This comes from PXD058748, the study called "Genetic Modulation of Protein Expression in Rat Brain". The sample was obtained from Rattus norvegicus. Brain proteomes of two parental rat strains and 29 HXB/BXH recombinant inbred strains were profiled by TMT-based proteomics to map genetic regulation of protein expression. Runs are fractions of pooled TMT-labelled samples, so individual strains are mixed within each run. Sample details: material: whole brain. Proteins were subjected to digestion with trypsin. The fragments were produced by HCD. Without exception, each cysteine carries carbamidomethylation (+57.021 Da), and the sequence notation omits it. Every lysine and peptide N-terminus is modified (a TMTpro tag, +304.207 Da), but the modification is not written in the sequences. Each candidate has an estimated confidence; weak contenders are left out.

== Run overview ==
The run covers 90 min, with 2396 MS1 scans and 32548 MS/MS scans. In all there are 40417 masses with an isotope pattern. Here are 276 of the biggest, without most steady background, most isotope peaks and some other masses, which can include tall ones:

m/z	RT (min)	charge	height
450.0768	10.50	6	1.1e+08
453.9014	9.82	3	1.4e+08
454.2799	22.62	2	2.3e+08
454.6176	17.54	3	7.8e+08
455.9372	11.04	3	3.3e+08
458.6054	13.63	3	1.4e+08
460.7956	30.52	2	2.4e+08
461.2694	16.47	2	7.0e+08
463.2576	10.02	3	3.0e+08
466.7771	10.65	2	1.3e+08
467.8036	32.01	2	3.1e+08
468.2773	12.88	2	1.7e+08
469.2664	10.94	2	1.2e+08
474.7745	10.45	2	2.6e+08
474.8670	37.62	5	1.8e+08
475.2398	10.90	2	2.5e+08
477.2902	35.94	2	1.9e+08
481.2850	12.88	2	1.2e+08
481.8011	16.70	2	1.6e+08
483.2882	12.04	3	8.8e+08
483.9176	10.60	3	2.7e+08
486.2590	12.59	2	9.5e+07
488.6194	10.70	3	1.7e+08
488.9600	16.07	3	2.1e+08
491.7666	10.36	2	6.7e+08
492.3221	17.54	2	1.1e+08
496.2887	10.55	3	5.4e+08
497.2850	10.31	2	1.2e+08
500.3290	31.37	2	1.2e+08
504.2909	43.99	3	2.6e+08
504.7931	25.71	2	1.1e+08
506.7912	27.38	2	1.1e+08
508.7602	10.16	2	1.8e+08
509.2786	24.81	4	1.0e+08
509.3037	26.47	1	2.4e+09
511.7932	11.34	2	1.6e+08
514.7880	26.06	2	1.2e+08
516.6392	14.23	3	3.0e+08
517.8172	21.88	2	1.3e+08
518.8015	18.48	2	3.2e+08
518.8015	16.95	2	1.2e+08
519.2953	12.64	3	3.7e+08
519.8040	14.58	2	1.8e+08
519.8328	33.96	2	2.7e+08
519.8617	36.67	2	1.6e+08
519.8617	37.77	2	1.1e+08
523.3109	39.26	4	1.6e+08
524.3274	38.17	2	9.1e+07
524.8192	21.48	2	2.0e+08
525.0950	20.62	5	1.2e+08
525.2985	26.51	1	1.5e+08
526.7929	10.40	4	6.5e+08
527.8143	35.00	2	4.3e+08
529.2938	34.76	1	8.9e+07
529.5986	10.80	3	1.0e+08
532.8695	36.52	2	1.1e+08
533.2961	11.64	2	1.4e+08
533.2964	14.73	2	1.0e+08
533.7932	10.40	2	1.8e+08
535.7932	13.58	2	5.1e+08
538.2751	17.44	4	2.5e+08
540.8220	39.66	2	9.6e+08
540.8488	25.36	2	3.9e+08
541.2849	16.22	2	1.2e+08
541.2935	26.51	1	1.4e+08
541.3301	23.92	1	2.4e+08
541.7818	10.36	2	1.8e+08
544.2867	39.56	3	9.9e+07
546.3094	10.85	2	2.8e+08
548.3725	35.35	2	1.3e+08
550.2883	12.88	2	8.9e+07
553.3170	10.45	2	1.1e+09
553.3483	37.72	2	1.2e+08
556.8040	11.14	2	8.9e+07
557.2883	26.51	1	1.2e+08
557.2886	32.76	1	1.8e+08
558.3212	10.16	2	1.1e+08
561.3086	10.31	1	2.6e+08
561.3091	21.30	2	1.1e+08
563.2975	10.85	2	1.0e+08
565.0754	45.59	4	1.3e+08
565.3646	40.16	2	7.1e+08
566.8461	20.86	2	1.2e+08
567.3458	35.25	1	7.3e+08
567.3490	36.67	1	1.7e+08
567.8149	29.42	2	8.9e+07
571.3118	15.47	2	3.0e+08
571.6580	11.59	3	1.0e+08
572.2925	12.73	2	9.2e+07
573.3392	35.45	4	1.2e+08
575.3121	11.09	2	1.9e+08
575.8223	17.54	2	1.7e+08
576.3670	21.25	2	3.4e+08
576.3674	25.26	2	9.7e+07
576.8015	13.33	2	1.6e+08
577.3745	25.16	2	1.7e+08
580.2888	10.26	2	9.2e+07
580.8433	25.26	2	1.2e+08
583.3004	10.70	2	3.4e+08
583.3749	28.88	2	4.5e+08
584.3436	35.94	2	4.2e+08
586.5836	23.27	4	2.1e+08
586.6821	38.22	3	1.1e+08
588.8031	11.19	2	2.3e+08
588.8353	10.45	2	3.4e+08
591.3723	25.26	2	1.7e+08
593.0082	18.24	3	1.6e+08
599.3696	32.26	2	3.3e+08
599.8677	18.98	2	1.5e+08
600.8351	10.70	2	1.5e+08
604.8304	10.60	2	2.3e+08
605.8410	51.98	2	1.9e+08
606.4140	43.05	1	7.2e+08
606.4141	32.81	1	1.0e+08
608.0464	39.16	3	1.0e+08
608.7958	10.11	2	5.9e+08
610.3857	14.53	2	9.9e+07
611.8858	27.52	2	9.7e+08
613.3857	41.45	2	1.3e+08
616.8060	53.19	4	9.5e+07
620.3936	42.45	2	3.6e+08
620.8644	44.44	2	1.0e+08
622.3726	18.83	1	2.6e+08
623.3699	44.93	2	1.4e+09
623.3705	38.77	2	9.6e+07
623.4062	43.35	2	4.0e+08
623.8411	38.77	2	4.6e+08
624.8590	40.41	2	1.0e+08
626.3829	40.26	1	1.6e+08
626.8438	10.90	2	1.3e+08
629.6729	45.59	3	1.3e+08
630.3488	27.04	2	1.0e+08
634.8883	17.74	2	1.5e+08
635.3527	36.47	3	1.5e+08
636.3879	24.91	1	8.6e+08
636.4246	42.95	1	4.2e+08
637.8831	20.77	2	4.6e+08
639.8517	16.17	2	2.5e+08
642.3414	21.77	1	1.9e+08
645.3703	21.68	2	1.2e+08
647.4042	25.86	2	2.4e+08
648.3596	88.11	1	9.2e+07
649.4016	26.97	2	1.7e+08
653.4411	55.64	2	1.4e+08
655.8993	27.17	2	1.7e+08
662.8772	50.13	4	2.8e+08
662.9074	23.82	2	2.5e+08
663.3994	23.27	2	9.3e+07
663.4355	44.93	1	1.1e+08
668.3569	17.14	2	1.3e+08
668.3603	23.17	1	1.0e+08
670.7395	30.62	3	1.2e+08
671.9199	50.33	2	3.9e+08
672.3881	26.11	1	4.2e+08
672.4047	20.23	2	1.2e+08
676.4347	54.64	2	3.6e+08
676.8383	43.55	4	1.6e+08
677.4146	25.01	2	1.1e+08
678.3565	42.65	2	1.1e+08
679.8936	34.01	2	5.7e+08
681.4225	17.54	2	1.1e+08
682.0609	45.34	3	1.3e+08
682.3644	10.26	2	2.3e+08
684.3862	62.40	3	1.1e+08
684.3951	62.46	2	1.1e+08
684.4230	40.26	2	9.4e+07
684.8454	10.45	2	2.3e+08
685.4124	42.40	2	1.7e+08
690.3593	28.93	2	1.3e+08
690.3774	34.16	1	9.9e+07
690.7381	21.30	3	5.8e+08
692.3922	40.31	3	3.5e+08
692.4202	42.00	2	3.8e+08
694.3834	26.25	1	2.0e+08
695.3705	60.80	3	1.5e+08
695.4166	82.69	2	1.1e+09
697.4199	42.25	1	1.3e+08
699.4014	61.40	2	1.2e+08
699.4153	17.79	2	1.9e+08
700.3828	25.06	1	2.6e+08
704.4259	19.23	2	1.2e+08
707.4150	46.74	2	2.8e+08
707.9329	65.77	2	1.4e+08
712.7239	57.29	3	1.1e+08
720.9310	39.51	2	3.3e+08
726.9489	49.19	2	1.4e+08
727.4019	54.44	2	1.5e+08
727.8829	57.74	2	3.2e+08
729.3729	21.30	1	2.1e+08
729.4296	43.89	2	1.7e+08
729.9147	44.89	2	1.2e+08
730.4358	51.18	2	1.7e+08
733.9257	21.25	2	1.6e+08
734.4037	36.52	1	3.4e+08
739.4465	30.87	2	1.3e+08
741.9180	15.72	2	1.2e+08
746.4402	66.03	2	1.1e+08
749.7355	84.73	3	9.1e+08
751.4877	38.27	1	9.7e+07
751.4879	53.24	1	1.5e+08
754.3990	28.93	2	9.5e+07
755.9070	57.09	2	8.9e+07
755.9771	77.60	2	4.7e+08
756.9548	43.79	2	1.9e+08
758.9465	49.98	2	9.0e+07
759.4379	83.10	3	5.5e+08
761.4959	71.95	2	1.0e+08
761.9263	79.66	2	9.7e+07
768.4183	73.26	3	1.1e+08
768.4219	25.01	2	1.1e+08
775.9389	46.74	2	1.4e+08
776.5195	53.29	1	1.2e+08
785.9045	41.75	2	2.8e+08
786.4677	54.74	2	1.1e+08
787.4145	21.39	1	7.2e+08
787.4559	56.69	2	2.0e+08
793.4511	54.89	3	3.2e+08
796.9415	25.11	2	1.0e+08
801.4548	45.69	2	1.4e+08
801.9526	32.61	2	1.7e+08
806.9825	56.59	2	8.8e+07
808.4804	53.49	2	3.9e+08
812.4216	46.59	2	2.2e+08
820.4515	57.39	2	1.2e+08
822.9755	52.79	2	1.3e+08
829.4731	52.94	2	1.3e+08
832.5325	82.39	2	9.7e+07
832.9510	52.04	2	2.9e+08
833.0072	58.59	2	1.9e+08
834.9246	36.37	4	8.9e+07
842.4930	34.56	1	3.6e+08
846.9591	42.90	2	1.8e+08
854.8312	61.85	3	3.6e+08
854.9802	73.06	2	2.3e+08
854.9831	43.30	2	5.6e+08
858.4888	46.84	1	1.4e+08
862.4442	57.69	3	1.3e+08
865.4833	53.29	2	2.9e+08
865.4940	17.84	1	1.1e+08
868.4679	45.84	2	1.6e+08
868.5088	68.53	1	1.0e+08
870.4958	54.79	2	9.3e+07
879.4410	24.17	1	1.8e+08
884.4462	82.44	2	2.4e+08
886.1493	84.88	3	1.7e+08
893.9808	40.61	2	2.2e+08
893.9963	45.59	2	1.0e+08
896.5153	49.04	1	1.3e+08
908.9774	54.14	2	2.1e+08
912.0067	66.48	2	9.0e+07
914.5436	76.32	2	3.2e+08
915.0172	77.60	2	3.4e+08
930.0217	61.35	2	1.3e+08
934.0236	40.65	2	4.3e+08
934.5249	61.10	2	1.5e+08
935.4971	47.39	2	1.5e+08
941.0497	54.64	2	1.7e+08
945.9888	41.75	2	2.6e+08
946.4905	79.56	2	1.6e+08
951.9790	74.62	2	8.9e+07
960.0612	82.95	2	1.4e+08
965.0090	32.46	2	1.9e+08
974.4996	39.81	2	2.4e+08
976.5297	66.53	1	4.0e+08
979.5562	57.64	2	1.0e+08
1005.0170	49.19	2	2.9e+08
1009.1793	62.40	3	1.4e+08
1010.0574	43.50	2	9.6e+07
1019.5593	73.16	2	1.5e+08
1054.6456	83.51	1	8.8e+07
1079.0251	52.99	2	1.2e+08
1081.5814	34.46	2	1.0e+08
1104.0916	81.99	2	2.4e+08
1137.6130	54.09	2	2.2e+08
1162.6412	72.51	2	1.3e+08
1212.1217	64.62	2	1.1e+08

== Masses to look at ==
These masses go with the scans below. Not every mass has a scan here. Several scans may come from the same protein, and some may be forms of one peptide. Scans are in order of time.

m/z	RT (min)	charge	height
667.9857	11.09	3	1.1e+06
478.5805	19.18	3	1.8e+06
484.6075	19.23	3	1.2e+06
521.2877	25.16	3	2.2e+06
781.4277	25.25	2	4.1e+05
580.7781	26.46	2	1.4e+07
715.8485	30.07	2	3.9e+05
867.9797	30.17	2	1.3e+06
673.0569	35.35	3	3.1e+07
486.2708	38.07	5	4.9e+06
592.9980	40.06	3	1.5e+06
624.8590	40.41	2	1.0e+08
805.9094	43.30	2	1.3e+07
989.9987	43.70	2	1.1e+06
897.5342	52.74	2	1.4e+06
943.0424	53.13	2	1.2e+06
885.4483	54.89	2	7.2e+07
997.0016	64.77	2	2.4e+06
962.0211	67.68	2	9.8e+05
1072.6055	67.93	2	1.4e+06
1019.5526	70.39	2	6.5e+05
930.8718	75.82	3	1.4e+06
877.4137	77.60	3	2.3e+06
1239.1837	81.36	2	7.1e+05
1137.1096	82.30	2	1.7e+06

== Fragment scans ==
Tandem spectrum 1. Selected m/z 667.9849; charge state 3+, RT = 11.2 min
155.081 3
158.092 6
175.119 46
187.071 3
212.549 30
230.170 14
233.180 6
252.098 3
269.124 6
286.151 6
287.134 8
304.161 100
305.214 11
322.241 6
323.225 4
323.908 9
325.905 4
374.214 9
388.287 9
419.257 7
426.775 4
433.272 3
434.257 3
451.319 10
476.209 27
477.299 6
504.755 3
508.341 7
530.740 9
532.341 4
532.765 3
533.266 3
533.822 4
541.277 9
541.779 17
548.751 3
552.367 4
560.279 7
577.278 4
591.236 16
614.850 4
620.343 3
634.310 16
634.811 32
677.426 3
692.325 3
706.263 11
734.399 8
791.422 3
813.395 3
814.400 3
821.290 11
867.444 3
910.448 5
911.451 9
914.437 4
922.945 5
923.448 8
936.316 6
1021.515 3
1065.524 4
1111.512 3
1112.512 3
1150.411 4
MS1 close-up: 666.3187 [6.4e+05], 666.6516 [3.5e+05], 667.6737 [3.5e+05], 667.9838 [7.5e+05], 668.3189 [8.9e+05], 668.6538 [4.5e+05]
Peak labels: 175.119 [y1], 304.161 [y2], 476.209 [y4], 591.236 [y5], 706.263 [y6], 821.290 [y7], 936.316 [y8], 1150.411 [y10], 426.775 [b2^2+], 533.822 [b4^2+], 158.092 [y1-NH3], 286.151 [y2-H2O], 287.134 [y2-NH3], 305.214 [intact tag]
Shortlist:
1) KDVDDDDDGDER | 0.99
Looks chimeric with: GGLSDGEGPPGGRGEAQR, charge 3, m/z 667.67; its peaks: 374.214 [y3], 419.257 [b2], 532.341 [b3], 560.279 [y5], 734.399 [b5], 791.422 [b6]

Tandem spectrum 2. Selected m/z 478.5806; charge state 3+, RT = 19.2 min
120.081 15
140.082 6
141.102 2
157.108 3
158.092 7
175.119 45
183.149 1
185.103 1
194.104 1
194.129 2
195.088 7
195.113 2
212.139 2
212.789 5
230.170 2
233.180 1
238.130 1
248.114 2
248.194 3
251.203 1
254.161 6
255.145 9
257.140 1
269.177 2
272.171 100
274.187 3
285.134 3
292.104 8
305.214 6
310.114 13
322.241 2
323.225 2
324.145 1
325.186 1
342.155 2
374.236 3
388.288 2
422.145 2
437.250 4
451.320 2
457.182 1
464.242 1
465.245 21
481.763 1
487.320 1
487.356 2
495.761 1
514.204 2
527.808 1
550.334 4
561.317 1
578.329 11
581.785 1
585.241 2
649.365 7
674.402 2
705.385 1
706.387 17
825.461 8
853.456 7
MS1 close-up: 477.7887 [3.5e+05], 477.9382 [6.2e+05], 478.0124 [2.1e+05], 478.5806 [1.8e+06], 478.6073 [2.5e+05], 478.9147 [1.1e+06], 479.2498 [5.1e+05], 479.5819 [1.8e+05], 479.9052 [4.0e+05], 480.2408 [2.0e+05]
Peak labels: 175.119 [y1], 272.171 [y2], 194.104 [y3^2+], 465.245 [b1], 578.329 [b2], 649.365 [b3], 706.387 [b4], 853.456 [b5], 495.761 [b6^2+], 581.785 [b8^2+], 157.108 [y1-H2O], 158.092 [y1-NH3], 254.161 [y2-H2O], 255.145 [y2-NH3], 437.250 [a1], 550.334 [a2], 825.461 [a5], 195.088 [HG internal], 257.140 [FH-CO internal], 285.134 [FH internal], 310.114 [HGD internal], 342.155 [GFH internal], 457.182 [FHGD internal], 120.081 [immonium F], 305.214 [intact tag]
Shortlist:
1) CIAGFHGDPR | 0.99

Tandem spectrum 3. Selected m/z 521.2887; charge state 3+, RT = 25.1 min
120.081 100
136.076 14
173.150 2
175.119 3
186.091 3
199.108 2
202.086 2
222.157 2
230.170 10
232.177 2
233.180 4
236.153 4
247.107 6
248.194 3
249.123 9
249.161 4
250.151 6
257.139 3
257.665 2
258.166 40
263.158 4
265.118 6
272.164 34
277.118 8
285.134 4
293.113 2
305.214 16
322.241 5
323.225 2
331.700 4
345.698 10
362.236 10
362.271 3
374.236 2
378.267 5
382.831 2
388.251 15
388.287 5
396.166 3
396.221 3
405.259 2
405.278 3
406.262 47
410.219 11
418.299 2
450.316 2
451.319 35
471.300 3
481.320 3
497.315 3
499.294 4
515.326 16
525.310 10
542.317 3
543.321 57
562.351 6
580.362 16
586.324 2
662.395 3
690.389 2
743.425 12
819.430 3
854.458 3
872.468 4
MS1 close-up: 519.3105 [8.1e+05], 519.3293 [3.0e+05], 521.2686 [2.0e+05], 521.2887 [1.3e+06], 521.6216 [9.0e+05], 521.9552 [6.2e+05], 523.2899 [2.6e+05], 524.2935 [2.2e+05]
Peak labels: 451.319 [y1], 580.362 [y2], 743.425 [y3], 872.468 [y4], 406.262 [b1], 543.321 [b2], 272.164 [b2^2+], 690.389 [b3], 345.698 [b3^2+], 819.430 [b4], 410.219 [b4^2+], 562.351 [y2-H2O], 854.458 [y4-H2O], 525.310 [b2-H2O], 263.158 [b2-H2O^2+], 378.267 [a1], 515.326 [a2], 662.395 [a3], 249.123 [FE-CO internal], 257.139 [HF-CO internal], 265.118 [EY-CO internal], 277.118 [FE internal], 285.134 [HF internal], 293.113 [EY internal], 120.081 [immonium F], 136.076 [immonium Y], 305.214 [intact tag]
Shortlist:
1) THFEYEK | 0.99

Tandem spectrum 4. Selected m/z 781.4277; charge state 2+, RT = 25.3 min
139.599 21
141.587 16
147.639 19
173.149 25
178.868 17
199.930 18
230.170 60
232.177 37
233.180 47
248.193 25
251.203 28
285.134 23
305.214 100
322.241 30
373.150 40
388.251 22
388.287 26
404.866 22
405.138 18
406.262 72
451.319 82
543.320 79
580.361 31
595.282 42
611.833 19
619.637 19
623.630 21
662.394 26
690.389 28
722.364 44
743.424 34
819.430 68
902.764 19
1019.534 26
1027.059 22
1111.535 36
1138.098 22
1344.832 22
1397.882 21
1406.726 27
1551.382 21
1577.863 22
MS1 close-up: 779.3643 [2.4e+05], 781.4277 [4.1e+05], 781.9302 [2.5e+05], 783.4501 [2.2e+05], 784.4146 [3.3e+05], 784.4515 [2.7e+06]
Same neutral mass as scan 3, at another charge and at about the same time. The peaks in common include that scan's b1, b2, b3, b4, y1, y2 and y3.
Peak labels: 451.319 [y1], 580.361 [y2], 743.424 [y3], 1019.534 [y5], 406.262 [b1], 543.320 [b2], 690.389 [b3], 819.430 [b4], 1111.535 [b6], 662.394 [a3], 305.214 [intact tag]
Shortlist:
1) THFEYEK | 0.99

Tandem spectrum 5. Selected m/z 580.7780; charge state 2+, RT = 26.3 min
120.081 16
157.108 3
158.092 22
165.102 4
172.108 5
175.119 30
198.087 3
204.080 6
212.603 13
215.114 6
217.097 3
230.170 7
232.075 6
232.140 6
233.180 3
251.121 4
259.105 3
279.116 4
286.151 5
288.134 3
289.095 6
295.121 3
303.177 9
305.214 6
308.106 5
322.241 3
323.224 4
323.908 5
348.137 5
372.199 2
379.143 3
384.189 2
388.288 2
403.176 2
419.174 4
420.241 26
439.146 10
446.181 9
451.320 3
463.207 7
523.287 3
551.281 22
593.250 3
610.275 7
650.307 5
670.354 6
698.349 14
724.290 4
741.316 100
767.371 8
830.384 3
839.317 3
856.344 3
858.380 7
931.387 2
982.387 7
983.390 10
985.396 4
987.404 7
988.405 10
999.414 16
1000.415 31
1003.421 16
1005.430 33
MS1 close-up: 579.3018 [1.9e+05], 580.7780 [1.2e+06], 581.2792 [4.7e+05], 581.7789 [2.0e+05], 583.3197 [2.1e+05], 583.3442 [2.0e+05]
Peak labels: 175.119 [y1], 232.140 [y2], 303.177 [y3], 463.207 [y4], 610.275 [y5], 741.316 [y6], 420.241 [b1], 551.281 [b2], 698.349 [b3], 858.380 [b4], 157.108 [y1-H2O], 158.092 [y1-NH3], 215.114 [y2-NH3], 286.151 [y3-NH3], 446.181 [y4-NH3], 593.250 [y5-NH3], 724.290 [y6-NH3], 523.287 [a2], 670.354 [a3], 830.384 [a4], 204.080 [CA-CO internal], 232.075 [CA internal], 251.121 [MF-CO internal], 279.116 [MF internal], 289.095 [CAG internal], 308.106 [FC internal], 379.143 [FCA internal], 439.146 [MFC internal], 120.081 [immonium F], 305.214 [intact tag]
Shortlist:
1) DMFCAGR | 0.99

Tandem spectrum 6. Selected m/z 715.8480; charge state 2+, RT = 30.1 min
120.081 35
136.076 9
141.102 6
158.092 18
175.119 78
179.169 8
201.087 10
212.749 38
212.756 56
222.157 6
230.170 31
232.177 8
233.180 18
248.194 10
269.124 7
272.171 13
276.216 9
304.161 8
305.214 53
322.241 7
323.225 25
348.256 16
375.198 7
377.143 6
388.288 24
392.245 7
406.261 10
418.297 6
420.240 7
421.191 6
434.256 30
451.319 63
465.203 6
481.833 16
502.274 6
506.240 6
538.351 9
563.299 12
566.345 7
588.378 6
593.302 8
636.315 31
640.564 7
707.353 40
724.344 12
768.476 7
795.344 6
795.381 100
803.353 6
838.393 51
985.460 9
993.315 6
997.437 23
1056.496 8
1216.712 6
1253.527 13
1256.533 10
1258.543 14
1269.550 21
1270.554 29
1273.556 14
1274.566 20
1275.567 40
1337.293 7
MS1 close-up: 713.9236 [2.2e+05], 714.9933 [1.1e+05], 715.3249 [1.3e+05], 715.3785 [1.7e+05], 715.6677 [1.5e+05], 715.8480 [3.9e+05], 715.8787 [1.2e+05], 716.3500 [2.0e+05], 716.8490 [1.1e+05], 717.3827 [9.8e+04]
Peak labels: 175.119 [y1], 304.161 [y2], 375.198 [y3], 593.302 [y5], 724.344 [y6], 795.381 [y7], 997.437 [y9], 434.256 [b1], 636.315 [b3], 707.353 [b4], 838.393 [b5], 985.460 [b6], 1056.496 [b7], 158.092 [y1-NH3], 406.261 [a1], 421.191 [AMFA internal], 120.081 [immonium F], 305.214 [intact tag]
Shortlist:
1) ESDAMFAAER | 0.99

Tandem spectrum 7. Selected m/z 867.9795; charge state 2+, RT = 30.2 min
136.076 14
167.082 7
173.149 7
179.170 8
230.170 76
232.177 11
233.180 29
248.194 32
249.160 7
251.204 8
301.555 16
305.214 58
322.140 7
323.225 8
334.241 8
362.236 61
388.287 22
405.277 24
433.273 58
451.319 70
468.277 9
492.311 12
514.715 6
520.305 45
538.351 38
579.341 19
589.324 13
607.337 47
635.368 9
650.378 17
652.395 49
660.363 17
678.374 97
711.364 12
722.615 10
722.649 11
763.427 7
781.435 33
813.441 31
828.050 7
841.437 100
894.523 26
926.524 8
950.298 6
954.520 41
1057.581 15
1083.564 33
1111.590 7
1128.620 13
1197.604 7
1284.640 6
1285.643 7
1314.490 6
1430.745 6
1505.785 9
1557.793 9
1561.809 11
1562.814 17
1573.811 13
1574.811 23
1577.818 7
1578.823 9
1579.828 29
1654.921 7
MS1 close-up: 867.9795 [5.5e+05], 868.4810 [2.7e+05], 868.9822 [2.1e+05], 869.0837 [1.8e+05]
Peak labels: 451.319 [y1], 538.351 [y2], 652.395 [y3], 781.435 [y4], 894.523 [y5], 1057.581 [y6], 1128.620 [y7], 362.236 [b1], 433.273 [b2], 520.305 [b3], 607.337 [b4], 678.374 [b5], 841.437 [b6], 954.520 [b7], 1083.564 [b8], 1197.604 [b9], 1284.640 [b10], 635.368 [y3-NH3], 763.427 [y4-H2O], 1111.590 [y7-NH3], 589.324 [b4-H2O], 660.363 [b5-H2O], 334.241 [a1], 405.277 [a2], 492.311 [a3], 579.341 [a4], 650.378 [a5], 813.441 [a6], 926.524 [a7], 322.140 [SAY internal], 136.076 [immonium Y], 305.214 [intact tag], 1285.643 [b10 isotope]
Shortlist:
1) GASSAYLENSK | 0.99

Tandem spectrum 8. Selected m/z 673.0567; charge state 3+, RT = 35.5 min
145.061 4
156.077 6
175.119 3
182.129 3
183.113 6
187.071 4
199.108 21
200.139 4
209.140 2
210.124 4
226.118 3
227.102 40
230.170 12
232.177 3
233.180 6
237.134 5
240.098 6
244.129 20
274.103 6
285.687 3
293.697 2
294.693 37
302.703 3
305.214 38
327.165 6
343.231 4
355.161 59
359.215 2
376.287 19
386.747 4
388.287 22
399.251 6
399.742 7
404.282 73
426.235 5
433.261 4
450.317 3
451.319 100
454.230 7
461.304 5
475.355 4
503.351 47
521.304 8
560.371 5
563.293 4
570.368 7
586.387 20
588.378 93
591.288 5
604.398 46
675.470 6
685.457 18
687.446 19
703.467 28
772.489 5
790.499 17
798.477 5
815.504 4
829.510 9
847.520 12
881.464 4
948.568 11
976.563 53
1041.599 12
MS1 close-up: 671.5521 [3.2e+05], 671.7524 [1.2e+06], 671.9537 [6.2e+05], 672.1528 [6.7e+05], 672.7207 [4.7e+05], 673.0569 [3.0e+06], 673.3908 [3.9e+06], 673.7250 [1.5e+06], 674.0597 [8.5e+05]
Peak labels: 451.319 [y1], 588.378 [y2], 294.693 [y2^2+], 687.446 [y3], 815.504 [y4], 1041.599 [y6], 521.304 [y6^2+], 404.282 [b1], 503.351 [b2], 604.398 [b3], 703.467 [b4], 790.499 [b5], 847.520 [b6], 976.563 [b7], 570.368 [y2-H2O], 798.477 [y4-NH3], 399.742 [y4-NH3^2+], 586.387 [b3-H2O], 685.457 [b4-H2O], 772.489 [b5-H2O], 829.510 [b6-H2O], 376.287 [a1], 475.355 [a2], 675.470 [a4], 948.568 [a7], 145.061 [SG internal], 187.071 [GE internal], 199.108 [EP-CO internal], 209.140 [VH-CO internal], 226.118 [VSG-H2O internal], 227.102 [EP internal], 237.134 [VH internal], 244.129 [VSG internal], 274.103 [SGE internal], 355.161 [PEQ internal], 454.230 [PEQV internal], 591.288 [PEQVH internal], 305.214 [intact tag]
Shortlist:
1) VVTVSGEPEQVHK | 0.99

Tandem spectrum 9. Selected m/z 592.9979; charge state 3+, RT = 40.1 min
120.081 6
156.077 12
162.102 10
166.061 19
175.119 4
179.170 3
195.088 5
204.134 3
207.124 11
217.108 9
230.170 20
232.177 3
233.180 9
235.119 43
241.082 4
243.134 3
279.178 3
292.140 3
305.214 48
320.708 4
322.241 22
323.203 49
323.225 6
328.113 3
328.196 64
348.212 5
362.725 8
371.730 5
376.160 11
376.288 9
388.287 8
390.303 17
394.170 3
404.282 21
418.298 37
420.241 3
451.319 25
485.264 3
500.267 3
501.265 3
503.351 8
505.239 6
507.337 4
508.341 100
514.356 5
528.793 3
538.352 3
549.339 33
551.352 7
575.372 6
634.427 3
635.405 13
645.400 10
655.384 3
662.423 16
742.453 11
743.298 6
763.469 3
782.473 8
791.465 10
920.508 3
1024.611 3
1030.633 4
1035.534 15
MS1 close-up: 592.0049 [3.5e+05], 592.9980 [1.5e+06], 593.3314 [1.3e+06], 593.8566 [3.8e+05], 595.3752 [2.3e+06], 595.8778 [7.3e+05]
Peak labels: 451.319 [y1], 508.341 [y2], 645.400 [y3], 323.203 [y3^2+], 742.453 [y4], 371.730 [y4^2+], 418.298 [b1], 549.339 [b2], 662.423 [b3], 791.465 [b4], 920.508 [b5], 1035.534 [b6], 420.241 [y5-H2O^2+], 390.303 [a1], 634.427 [a3], 763.469 [a4], 195.088 [HG internal], 207.124 [PH-CO internal], 235.119 [PH internal], 243.134 [LE internal], 292.140 [PHG internal], 305.214 [intact tag]
Shortlist:
1) LMLEEDPHGK | 0.99

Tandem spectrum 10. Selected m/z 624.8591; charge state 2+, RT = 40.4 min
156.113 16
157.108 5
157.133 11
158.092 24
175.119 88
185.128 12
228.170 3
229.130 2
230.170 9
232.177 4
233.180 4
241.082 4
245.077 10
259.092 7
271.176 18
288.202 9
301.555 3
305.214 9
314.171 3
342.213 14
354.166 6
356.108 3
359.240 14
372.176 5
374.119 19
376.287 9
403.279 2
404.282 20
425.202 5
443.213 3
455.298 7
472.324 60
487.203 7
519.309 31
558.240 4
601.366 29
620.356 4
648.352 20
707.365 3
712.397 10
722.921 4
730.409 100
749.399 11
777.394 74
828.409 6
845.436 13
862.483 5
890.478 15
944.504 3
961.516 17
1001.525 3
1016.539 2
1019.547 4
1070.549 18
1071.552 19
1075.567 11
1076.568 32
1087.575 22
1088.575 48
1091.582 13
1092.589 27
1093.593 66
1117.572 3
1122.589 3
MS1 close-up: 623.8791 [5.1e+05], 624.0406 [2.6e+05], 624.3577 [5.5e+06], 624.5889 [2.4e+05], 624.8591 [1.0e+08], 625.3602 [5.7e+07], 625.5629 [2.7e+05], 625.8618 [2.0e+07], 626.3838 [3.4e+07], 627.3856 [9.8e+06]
Peak labels: 175.119 [y1], 288.202 [y2], 359.240 [y3], 472.324 [y4], 601.366 [y5], 730.409 [y6], 845.436 [y7], 404.282 [b1], 519.309 [b2], 648.352 [b3], 777.394 [b4], 890.478 [b5], 961.516 [b6], 157.108 [y1-H2O], 158.092 [y1-NH3], 271.176 [y2-NH3], 342.213 [y3-NH3], 455.298 [y4-NH3], 712.397 [y6-H2O], 828.409 [y7-NH3], 376.287 [a1], 620.356 [a3], 749.399 [a4], 862.483 [a5], 157.133 [IA-CO internal], 185.128 [IA internal], 241.082 [EE-H2O internal], 245.077 [DE internal], 259.092 [EE internal], 314.171 [EIA internal], 354.166 [EEI-H2O internal], 356.108 [DEE-H2O internal], 372.176 [EEI internal], 374.119 [DEE internal], 443.213 [EEIA internal], 487.203 [DEEI internal], 305.214 [intact tag]
Shortlist:
1) VDEEIALR | 0.99

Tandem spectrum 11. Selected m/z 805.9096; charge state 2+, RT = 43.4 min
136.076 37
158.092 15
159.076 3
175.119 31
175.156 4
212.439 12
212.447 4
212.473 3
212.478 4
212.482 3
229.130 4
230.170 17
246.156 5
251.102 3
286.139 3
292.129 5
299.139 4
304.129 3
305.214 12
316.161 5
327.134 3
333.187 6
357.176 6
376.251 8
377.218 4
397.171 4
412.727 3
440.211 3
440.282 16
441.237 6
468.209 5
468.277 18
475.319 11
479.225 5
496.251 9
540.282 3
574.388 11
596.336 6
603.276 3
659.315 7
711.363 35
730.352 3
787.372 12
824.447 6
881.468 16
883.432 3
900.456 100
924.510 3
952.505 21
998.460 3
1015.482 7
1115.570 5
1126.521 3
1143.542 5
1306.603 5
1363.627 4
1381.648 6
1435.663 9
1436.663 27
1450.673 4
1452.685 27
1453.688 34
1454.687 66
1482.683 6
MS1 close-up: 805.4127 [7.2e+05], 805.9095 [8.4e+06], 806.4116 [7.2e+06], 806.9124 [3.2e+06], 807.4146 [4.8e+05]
Peak labels: 175.119 [y1], 246.156 [y2], 333.187 [y3], 496.251 [y4], 659.315 [y5], 730.352 [y6], 787.372 [y7], 900.456 [y8], 1015.482 [y9], 1143.542 [y10], 468.277 [b1], 596.336 [b2], 711.363 [b3], 824.447 [b4], 881.468 [b5], 952.505 [b6], 1115.570 [b7], 158.092 [y1-NH3], 229.130 [y2-NH3], 316.161 [y3-NH3], 479.225 [y4-NH3], 883.432 [y8-NH3], 998.460 [y9-NH3], 1126.521 [y10-NH3], 440.282 [a1], 924.510 [a6], 159.076 [SA internal], 251.102 [YS internal], 286.139 [DLG internal], 292.129 [GAY internal], 299.139 [YY-CO internal], 327.134 [YY internal], 357.176 [QDL internal], 136.076 [immonium Y], 305.214 [intact tag]
Shortlist:
1) YQDLGAYYSAR | 0.99

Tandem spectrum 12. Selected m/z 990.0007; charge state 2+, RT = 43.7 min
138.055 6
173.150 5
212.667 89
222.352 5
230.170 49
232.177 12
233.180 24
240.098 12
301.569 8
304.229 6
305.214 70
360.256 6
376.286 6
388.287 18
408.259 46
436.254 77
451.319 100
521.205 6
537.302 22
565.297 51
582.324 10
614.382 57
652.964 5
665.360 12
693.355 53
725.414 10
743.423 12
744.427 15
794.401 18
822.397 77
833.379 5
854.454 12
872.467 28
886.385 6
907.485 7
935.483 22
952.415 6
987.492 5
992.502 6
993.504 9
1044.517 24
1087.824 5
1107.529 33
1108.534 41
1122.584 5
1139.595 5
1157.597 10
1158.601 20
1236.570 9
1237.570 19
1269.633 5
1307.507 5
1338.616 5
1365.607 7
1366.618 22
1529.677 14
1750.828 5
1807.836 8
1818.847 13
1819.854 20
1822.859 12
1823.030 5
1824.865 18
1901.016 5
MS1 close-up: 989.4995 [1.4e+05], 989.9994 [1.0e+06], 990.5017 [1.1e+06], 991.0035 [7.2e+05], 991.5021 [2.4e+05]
Peak labels: 451.319 [y1], 614.382 [y2], 743.423 [y3], 872.467 [y4], 987.492 [y5], 1044.517 [y6], 1157.597 [y7], 436.254 [b1], 565.297 [b2], 693.355 [b3], 822.397 [b4], 935.483 [b5], 992.502 [b6], 1107.529 [b7], 1236.570 [b8], 1365.607 [b9], 725.414 [y3-H2O], 854.454 [y4-H2O], 1139.595 [y7-H2O], 408.259 [a1], 537.302 [a2], 665.360 [a3], 794.401 [a4], 907.485 [a5], 305.214 [intact tag], 1108.534 [b7 isotope]
Shortlist:
1) MEQELGDEEYK | 0.99

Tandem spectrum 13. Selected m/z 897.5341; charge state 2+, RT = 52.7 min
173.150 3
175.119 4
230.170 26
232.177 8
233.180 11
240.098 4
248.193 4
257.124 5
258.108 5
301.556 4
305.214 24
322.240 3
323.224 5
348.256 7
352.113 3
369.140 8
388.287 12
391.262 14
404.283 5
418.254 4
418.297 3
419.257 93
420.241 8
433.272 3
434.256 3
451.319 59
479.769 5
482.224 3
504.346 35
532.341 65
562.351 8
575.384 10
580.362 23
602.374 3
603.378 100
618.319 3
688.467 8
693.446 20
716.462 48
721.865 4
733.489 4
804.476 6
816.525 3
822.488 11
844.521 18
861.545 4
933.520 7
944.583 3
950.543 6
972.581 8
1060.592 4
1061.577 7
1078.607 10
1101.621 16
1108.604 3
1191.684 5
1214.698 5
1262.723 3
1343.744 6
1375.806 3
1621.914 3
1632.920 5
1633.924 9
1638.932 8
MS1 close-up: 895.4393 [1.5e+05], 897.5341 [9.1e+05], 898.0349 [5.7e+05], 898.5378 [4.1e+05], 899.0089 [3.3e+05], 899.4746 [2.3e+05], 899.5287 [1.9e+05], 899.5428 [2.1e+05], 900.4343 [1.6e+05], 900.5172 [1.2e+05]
Peak labels: 451.319 [y1], 580.362 [y2], 693.446 [y3], 822.488 [y4], 950.543 [y5], 1078.607 [y6], 1191.684 [y7], 1262.723 [y8], 1375.806 [y9], 419.257 [b1], 532.341 [b2], 603.378 [b3], 716.462 [b4], 844.521 [b5], 972.581 [b6], 1101.621 [b7], 1214.698 [b8], 1343.744 [b9], 562.351 [y2-H2O], 804.476 [y4-H2O], 933.520 [y5-NH3], 1060.592 [y6-H2O], 1061.577 [y6-NH3], 391.262 [a1], 504.346 [a2], 575.384 [a3], 688.467 [a4], 816.525 [a5], 944.583 [a6], 240.098 [QE-H2O internal], 257.124 [QQ internal], 258.108 [QE internal], 305.214 [intact tag]
Shortlist:
1) NIAIQQELEK | 0.99

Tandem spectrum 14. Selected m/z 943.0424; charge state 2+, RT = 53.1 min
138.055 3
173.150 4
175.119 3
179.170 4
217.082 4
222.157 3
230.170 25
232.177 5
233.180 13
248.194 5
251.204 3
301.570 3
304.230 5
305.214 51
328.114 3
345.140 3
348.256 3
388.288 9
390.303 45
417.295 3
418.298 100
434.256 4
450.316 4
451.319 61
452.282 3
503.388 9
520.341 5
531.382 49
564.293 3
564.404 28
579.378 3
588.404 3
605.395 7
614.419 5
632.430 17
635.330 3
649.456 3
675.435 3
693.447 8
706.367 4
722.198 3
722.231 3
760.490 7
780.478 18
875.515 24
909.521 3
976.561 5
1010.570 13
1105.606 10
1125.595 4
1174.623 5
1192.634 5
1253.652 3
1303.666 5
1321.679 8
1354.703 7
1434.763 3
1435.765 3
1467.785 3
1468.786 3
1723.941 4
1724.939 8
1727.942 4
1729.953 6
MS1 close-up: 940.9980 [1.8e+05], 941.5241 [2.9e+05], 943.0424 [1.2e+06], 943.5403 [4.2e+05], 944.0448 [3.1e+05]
Peak labels: 451.319 [y1], 564.404 [y2], 693.447 [y3], 780.478 [y4], 909.521 [y5], 1010.570 [y6], 1125.595 [y7], 1253.652 [y8], 1354.703 [y9], 1467.785 [y10], 418.298 [b1], 531.382 [b2], 632.430 [b3], 760.490 [b4], 875.515 [b5], 976.561 [b6], 1105.606 [b7], 1192.634 [b8], 1321.679 [b9], 1434.763 [b10], 675.435 [y3-H2O], 614.419 [b3-H2O], 1174.623 [b8-H2O], 1303.666 [b9-H2O], 390.303 [a1], 503.388 [a2], 217.082 [DT internal], 345.140 [TQD internal], 305.214 [intact tag], 1435.765 [b10 isotope], 1468.786 [y10 isotope]
Shortlist:
1) LITQDTESELK | 0.99

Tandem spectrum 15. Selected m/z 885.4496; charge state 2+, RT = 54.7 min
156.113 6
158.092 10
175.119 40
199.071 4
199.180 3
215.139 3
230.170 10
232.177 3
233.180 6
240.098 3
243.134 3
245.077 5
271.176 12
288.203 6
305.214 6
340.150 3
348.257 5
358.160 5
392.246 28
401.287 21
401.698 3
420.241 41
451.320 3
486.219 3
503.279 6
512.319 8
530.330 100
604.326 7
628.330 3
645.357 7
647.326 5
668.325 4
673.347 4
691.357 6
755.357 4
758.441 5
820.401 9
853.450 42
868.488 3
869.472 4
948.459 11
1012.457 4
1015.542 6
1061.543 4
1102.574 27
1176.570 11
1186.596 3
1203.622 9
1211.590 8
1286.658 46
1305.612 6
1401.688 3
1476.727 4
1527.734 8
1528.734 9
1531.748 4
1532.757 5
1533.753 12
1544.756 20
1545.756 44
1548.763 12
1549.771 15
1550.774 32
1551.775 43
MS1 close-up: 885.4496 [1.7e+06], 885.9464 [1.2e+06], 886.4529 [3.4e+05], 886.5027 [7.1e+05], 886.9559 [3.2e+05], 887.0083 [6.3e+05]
Peak labels: 175.119 [y1], 288.203 [y2], 401.287 [y3], 530.330 [y4], 645.357 [y5], 758.441 [y6], 1015.542 [y8], 1102.574 [y9], 1203.622 [y10], 420.241 [b1], 668.325 [b3], 755.357 [b4], 1012.457 [b6], 158.092 [y1-NH3], 271.176 [y2-NH3], 512.319 [y4-H2O], 628.330 [y5-NH3], 868.488 [y7-H2O], 869.472 [y7-NH3], 1186.596 [y10-NH3], 1286.658 [y11-CH4SO], 503.279 [b2-CH4SO], 604.326 [b3-CH4SO], 691.357 [b4-CH4SO], 820.401 [b5-CH4SO], 948.459 [b6-CH4SO], 1061.543 [b7-CH4SO], 1176.570 [b8-CH4SO], 1305.612 [b9-CH4SO], 392.246 [a1], 853.450 [p-CH4SO^2+], 215.139 [EI-CO internal], 243.134 [EI internal], 245.077 [DE internal], 340.150 [LDE-H2O internal], 358.160 [LDE internal], 486.219 [EQLD internal], 305.214 [intact tag]
Shortlist:
1) DM(+15.99)TSEQLDEILR | 0.99

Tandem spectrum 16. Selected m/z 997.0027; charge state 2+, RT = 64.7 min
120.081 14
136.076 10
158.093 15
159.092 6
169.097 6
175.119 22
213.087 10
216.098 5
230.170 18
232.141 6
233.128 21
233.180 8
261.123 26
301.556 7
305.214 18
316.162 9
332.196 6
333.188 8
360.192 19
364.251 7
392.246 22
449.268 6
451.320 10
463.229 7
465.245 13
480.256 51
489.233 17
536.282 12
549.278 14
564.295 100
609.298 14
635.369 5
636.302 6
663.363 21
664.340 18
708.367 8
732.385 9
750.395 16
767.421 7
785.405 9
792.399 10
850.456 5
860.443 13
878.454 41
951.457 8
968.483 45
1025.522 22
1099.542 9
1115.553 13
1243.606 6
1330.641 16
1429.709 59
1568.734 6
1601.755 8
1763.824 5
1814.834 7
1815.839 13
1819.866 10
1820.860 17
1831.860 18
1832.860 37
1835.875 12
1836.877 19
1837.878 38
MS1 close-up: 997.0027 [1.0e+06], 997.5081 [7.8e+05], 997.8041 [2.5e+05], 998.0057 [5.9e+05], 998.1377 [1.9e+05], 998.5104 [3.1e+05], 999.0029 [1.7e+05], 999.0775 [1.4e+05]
Peak labels: 175.119 [y1], 232.141 [y2], 333.188 [y3], 480.256 [y4], 609.298 [y5], 708.367 [y6], 968.483 [y8], 1115.553 [y9], 1243.606 [y10], 1330.641 [y11], 1429.709 [y12], 1601.755 [y14], 392.246 [b1], 449.268 [b2], 564.295 [b3], 663.363 [b4], 750.395 [b5], 878.454 [b6], 1025.522 [b7], 158.093 [y1-NH3], 316.162 [y3-NH3], 463.229 [y4-NH3], 951.457 [y8-NH3], 549.278 [y9-H2O^2+], 732.385 [b5-H2O], 860.443 [b6-H2O], 364.251 [a1], 635.369 [a4], 850.456 [a6], 216.098 [SQ internal], 233.128 [PY-CO internal], 261.123 [PY internal], 360.192 [PYV internal], 489.233 [PYVE internal], 636.302 [PYVEF internal], 120.081 [immonium F], 136.076 [immonium Y], 305.214 [intact tag]
Shortlist:
1) SGDVSQFPYVEFTGR | 0.99

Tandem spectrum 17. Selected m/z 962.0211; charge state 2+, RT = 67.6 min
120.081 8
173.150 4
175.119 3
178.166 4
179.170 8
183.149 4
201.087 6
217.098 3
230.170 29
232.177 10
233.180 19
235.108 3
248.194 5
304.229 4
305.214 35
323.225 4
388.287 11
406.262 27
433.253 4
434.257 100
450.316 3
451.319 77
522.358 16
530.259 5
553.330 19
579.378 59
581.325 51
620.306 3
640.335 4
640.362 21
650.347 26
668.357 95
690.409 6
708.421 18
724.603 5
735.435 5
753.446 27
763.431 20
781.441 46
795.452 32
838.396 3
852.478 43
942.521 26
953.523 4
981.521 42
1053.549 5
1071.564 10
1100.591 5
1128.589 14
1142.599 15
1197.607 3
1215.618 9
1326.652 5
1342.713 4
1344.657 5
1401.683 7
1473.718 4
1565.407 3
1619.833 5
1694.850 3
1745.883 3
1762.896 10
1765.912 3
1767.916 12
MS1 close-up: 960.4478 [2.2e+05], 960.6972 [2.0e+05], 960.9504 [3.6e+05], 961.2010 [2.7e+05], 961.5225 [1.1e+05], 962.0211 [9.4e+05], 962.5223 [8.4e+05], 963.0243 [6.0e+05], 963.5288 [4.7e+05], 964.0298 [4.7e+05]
Peak labels: 451.319 [y1], 522.358 [y2], 579.378 [y3], 708.421 [y4], 795.452 [y5], 942.521 [y6], 1071.564 [y7], 1142.599 [y8], 1342.713 [y10], 434.257 [b1], 581.325 [b2], 668.357 [b3], 781.441 [b4], 852.478 [b5], 981.521 [b6], 1128.589 [b7], 1215.618 [b8], 1344.657 [b9], 1401.683 [b10], 690.409 [y4-H2O], 1053.549 [y7-H2O], 650.347 [b3-H2O], 763.431 [b4-H2O], 1197.607 [b8-H2O], 1326.652 [b9-H2O], 406.262 [a1], 553.330 [a2], 640.362 [a3], 753.446 [a4], 953.523 [a6], 1100.591 [a7], 201.087 [AE internal], 217.098 [FS-H2O internal], 235.108 [FS internal], 120.081 [immonium F], 305.214 [intact tag]
Shortlist:
1) EFSIAEFSEGAK | 0.99

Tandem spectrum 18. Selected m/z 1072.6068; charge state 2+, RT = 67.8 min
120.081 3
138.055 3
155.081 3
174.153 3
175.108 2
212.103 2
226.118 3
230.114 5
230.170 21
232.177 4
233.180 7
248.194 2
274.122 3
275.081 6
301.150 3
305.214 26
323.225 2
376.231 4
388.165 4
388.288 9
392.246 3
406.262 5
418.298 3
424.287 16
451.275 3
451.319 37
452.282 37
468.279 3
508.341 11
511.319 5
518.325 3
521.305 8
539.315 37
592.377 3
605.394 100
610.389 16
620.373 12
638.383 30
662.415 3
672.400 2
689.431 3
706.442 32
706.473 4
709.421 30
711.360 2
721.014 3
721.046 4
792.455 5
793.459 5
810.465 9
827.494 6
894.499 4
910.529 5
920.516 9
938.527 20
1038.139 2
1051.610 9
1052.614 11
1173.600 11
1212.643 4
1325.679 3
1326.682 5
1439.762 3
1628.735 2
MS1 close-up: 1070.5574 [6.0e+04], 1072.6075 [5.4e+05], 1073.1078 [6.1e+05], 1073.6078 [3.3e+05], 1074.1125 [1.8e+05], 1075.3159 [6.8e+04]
Peak labels: 451.319 [y1], 508.341 [y2], 605.394 [y3], 706.442 [y4], 452.282 [b1], 539.315 [b2], 638.383 [b3], 709.421 [b4], 810.465 [b5], 938.527 [b6], 1051.610 [b7], 1325.679 [b9], 521.305 [b2-H2O], 620.373 [b3-H2O], 792.455 [b5-H2O], 920.516 [b6-H2O], 424.287 [a1], 511.319 [a2], 610.389 [a3], 910.529 [a6], 155.081 [PG internal], 212.103 [TQ-H2O internal], 230.114 [TQ internal], 274.122 [IC internal], 275.081 [CN internal], 301.150 [ATQ internal], 388.165 [ICN internal], 120.081 [immonium F], 305.214 [intact tag], 1052.614 [b7 isotope]
Shortlist:
1) FSVATQICNITPGK | 0.99

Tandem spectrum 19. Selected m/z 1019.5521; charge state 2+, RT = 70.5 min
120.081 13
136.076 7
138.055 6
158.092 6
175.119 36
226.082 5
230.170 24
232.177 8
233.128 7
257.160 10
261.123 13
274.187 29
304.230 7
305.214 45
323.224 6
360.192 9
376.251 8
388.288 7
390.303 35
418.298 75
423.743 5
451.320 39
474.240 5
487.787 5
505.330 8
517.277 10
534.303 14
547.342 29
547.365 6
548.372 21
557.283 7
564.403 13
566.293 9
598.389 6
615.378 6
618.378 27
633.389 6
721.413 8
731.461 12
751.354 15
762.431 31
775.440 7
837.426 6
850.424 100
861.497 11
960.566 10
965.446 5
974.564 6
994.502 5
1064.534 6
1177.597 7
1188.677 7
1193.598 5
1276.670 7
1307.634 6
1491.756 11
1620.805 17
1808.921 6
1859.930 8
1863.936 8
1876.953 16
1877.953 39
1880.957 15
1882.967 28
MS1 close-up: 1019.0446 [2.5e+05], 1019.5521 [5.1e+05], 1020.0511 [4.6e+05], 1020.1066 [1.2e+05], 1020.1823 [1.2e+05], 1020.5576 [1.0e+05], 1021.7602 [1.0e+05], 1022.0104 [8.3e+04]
Peak labels: 175.119 [y1], 274.187 [y2], 534.303 [y4], 751.354 [y6], 850.424 [y7], 965.446 [y8], 1177.597 [y10], 1276.670 [y11], 1620.805 [y14], 418.298 [b1], 505.330 [b2], 633.389 [b3], 762.431 [b4], 861.497 [b5], 960.566 [b6], 1188.677 [b8], 158.092 [y1-NH3], 257.160 [y2-NH3], 517.277 [y4-NH3], 615.378 [b3-H2O], 390.303 [a1], 233.128 [PY-CO internal], 261.123 [PY internal], 360.192 [PYV internal], 136.076 [immonium Y], 305.214 [intact tag]
Shortlist:
1) LSQEVVLDVGCPYVR | 0.99

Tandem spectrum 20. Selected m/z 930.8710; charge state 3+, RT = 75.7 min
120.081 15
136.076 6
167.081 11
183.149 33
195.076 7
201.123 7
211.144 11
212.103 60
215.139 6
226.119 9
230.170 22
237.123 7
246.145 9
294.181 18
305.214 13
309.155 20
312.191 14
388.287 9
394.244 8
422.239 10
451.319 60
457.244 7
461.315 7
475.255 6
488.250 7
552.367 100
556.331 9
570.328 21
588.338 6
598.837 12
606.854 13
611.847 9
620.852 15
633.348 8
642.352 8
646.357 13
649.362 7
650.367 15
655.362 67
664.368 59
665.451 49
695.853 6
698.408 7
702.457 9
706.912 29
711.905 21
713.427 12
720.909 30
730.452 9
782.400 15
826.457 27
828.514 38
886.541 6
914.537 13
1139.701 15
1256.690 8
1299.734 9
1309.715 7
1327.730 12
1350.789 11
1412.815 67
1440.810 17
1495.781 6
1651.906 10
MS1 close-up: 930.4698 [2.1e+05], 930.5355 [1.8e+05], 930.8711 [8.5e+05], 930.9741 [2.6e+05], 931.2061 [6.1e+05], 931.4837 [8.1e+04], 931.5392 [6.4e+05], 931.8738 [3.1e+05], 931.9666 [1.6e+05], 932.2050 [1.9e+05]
Peak labels: 451.319 [y1], 552.367 [y2], 665.451 [y3], 828.514 [y4], 1139.701 [y7], 1350.789 [y9], 461.315 [b1], 730.452 [b4], 914.537 [b6], 570.328 [b8^2+], 620.852 [b9^2+], 1327.730 [b10], 664.368 [b10^2+], 1440.810 [b11], 720.909 [b11^2+], 1651.906 [b13], 826.457 [b13^2+], 713.427 [b4-NH3], 611.847 [b9-H2O^2+], 1309.715 [b10-H2O], 655.362 [b10-H2O^2+], 711.905 [b11-H2O^2+], 702.457 [a4], 886.541 [a6], 1299.734 [a10], 1412.815 [a11], 183.149 [IP-CO internal], 201.123 [SI internal], 211.144 [IP internal], 212.103 [PN internal], 215.139 [IT internal], 226.119 [PQ internal], 294.181 [PIT-H2O internal], 309.155 [PNP internal], 312.191 [PIT internal], 422.239 [IPNP internal], 475.255 [PITY internal], 588.338 [PITYL internal], 136.076 [immonium Y], 305.214 [intact tag]
Shortlist:
1) RTPAPSPQTSIPNPITYLTK | 0.99

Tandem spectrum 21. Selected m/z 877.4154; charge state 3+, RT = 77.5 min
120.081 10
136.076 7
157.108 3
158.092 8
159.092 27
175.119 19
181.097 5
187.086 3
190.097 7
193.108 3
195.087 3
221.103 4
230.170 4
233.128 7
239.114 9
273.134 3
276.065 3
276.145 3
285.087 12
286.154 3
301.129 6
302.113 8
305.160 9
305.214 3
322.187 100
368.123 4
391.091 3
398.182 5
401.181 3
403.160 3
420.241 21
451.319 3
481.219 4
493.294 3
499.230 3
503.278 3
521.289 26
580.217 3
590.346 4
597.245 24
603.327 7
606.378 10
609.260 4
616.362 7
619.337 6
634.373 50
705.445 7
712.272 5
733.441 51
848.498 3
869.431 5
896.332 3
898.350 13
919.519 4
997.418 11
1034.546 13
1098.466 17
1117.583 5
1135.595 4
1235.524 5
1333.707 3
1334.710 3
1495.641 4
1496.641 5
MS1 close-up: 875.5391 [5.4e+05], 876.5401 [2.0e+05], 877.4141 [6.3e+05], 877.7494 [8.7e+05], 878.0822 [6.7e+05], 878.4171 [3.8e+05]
Peak labels: 175.119 [y1], 322.187 [y2], 597.245 [y4], 712.272 [y5], 898.350 [y6], 997.418 [y7], 1098.466 [y8], 1235.524 [y9], 1495.641 [y11], 420.241 [b1], 521.289 [b2], 634.373 [b3], 733.441 [b4], 919.519 [b5], 1034.546 [b6], 1135.595 [b7], 157.108 [y1-H2O], 158.092 [y1-NH3], 305.160 [y2-NH3], 580.217 [y4-NH3], 609.260 [y9-H2O^2+], 503.278 [b2-H2O], 616.362 [b3-H2O], 1117.583 [b7-H2O], 493.294 [a2], 606.378 [a3], 705.445 [a4], 221.103 [HT-H2O internal], 239.114 [HT internal], 273.134 [YH-CO internal], 276.065 [DC internal], 286.154 [VW internal], 301.129 [YH internal], 302.113 [WD internal], 391.091 [DCD internal], 398.182 [PYH internal], 401.181 [VWD internal], 403.160 [WDT internal], 499.230 [TPYH internal], 120.081 [immonium F], 136.076 [immonium Y], 159.092 [immonium W], 305.214 [intact tag], 1496.641 [y11 isotope]
Shortlist:
1) DTLVWDTPYHTVWDCDFR | 0.99

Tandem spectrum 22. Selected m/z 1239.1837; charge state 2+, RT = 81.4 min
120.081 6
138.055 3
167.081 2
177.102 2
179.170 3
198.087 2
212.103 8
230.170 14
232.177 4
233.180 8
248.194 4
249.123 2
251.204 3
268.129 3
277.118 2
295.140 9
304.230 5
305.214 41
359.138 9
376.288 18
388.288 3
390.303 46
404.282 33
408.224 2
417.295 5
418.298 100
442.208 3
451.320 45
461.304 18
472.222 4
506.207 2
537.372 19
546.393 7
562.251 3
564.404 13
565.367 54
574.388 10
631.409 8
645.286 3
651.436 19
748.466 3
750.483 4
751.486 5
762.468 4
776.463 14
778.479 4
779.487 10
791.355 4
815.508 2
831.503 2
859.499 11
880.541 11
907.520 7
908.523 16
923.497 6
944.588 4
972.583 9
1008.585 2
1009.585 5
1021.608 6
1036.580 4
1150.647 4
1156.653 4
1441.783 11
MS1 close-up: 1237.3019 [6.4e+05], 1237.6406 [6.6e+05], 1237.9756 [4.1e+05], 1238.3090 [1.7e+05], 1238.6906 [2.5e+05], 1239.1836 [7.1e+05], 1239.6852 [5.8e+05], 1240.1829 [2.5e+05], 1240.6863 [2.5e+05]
Peak labels: 451.320 [y1], 564.404 [y2], 651.436 [y3], 779.487 [y4], 880.541 [y5], 1009.585 [y6], 1156.653 [y7], 1441.783 [y10], 418.298 [b1], 565.367 [b2], 776.463 [b4], 923.497 [b5], 1036.580 [b6], 546.393 [y2-H2O], 762.468 [y4-NH3], 859.499 [b5-CH4SO], 972.583 [b6-CH4SO], 390.303 [a1], 537.372 [a2], 748.466 [a4], 1008.585 [a6], 212.103 [PN internal], 249.123 [TF internal], 277.118 [FE internal], 359.138 [PNM(+15.99) internal], 472.222 [PNM(+15.99)L internal], 506.207 [FPNM(+15.99) internal], 562.251 [PSTFE internal], 120.081 [immonium F], 305.214 [intact tag]
Shortlist:
1) LFPNM(+15.99)LPSTFETQSIK | 0.99

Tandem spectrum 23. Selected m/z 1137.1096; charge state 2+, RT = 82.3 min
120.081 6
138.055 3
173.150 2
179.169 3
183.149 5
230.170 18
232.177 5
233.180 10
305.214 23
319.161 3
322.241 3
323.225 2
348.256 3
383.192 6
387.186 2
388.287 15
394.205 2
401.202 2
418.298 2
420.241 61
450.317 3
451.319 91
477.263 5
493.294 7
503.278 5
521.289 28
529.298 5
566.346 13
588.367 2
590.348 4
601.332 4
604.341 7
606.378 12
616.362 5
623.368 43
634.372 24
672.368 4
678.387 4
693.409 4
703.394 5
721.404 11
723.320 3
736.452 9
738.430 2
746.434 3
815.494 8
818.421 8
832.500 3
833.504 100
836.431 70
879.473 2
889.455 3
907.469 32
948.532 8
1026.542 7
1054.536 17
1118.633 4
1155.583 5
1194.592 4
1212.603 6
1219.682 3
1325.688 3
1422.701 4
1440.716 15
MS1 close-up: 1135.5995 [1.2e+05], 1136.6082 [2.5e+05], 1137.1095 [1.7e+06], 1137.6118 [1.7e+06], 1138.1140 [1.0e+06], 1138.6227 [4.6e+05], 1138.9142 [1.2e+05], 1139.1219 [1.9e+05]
Peak labels: 451.319 [y1], 566.346 [y2], 623.368 [y3], 736.452 [y4], 833.504 [y5], 948.532 [y6], 1118.633 [y8], 1219.682 [y9], 420.241 [b1], 521.289 [b2], 634.372 [b3], 721.404 [b4], 836.431 [b5], 907.469 [b6], 1054.536 [b7], 1155.583 [b8], 1212.603 [b9], 1325.688 [b10], 1440.716 [b11], 815.494 [y5-H2O], 503.278 [b2-H2O], 616.362 [b3-H2O], 703.394 [b4-H2O], 818.421 [b5-H2O], 889.455 [b6-H2O], 1194.592 [b9-H2O], 1422.701 [b11-H2O], 493.294 [a2], 606.378 [a3], 693.409 [a4], 879.473 [a6], 1026.542 [a7], 383.192 [GLDP internal], 387.186 [LSDA internal], 120.081 [immonium F], 305.214 [intact tag]
Shortlist:
1) DTLSDAFTGLDPLGDK | 0.99

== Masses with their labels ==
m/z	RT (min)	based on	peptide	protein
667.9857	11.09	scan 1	KDVDDDDDGDER	Abcf1
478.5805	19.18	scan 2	CIAGFHGDPR	Lamb2
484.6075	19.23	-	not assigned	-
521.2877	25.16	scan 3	THFEYEK	Tjp1
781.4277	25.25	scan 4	THFEYEK	Tjp1
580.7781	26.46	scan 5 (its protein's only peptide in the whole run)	DMFCAGR	Cct7 (rests on one peptide)
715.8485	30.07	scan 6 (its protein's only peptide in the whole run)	ESDAMFAAER	Hgs (rests on one peptide)
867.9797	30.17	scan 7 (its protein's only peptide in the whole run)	GASSAYLENSK	Ube3a (rests on one peptide)
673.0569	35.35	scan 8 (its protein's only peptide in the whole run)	VVTVSGEPEQVHK	Nova2 (rests on one peptide)
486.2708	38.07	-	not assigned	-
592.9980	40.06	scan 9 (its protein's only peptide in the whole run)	LMLEEDPHGK	Icam2 (rests on one peptide)
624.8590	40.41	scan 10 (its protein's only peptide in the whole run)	VDEEIALR	Ppp3cb (rests on one peptide)
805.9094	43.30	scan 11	YQDLGAYYSAR	Ndufb10
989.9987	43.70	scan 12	MEQELGDEEYK	Smcr8
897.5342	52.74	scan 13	NIAIQQELEK	Stambp
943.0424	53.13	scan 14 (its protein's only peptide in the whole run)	LITQDTESELK	Stat5a (or a close relative) (rests on one peptide)
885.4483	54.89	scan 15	DM(+15.99)TSEQLDEILR	Atp1a2
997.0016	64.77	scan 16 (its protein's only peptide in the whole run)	SGDVSQFPYVEFTGR	Tmem106b (rests on one peptide)
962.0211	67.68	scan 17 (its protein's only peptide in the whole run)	EFSIAEFSEGAK	Maip1 (rests on one peptide)
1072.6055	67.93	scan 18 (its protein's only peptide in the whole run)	FSVATQICNITPGK	Map1 (or a close relative) (rests on one peptide)
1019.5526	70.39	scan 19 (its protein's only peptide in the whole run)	LSQEVVLDVGCPYVR	Man2c1 (rests on one peptide)
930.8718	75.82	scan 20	RTPAPSPQTSIPNPITYLTK	Ndufb10
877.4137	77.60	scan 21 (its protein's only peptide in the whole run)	DTLVWDTPYHTVWDCDFR	Acss1 (rests on one peptide)
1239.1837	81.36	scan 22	LFPNM(+15.99)LPSTFETQSIK	Letm1
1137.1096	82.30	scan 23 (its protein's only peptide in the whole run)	DTLSDAFTGLDPLGDK	Dab2 (rests on one peptide)

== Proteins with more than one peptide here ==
- Scans 11 and 20: 2 peptides of NADH dehydrogenase [ubiquinone] 1 beta subcomplex subunit 10 (Ndufb10, A6HCX0). These scans cover residues 16-35 and 143-153 of its 176 residues.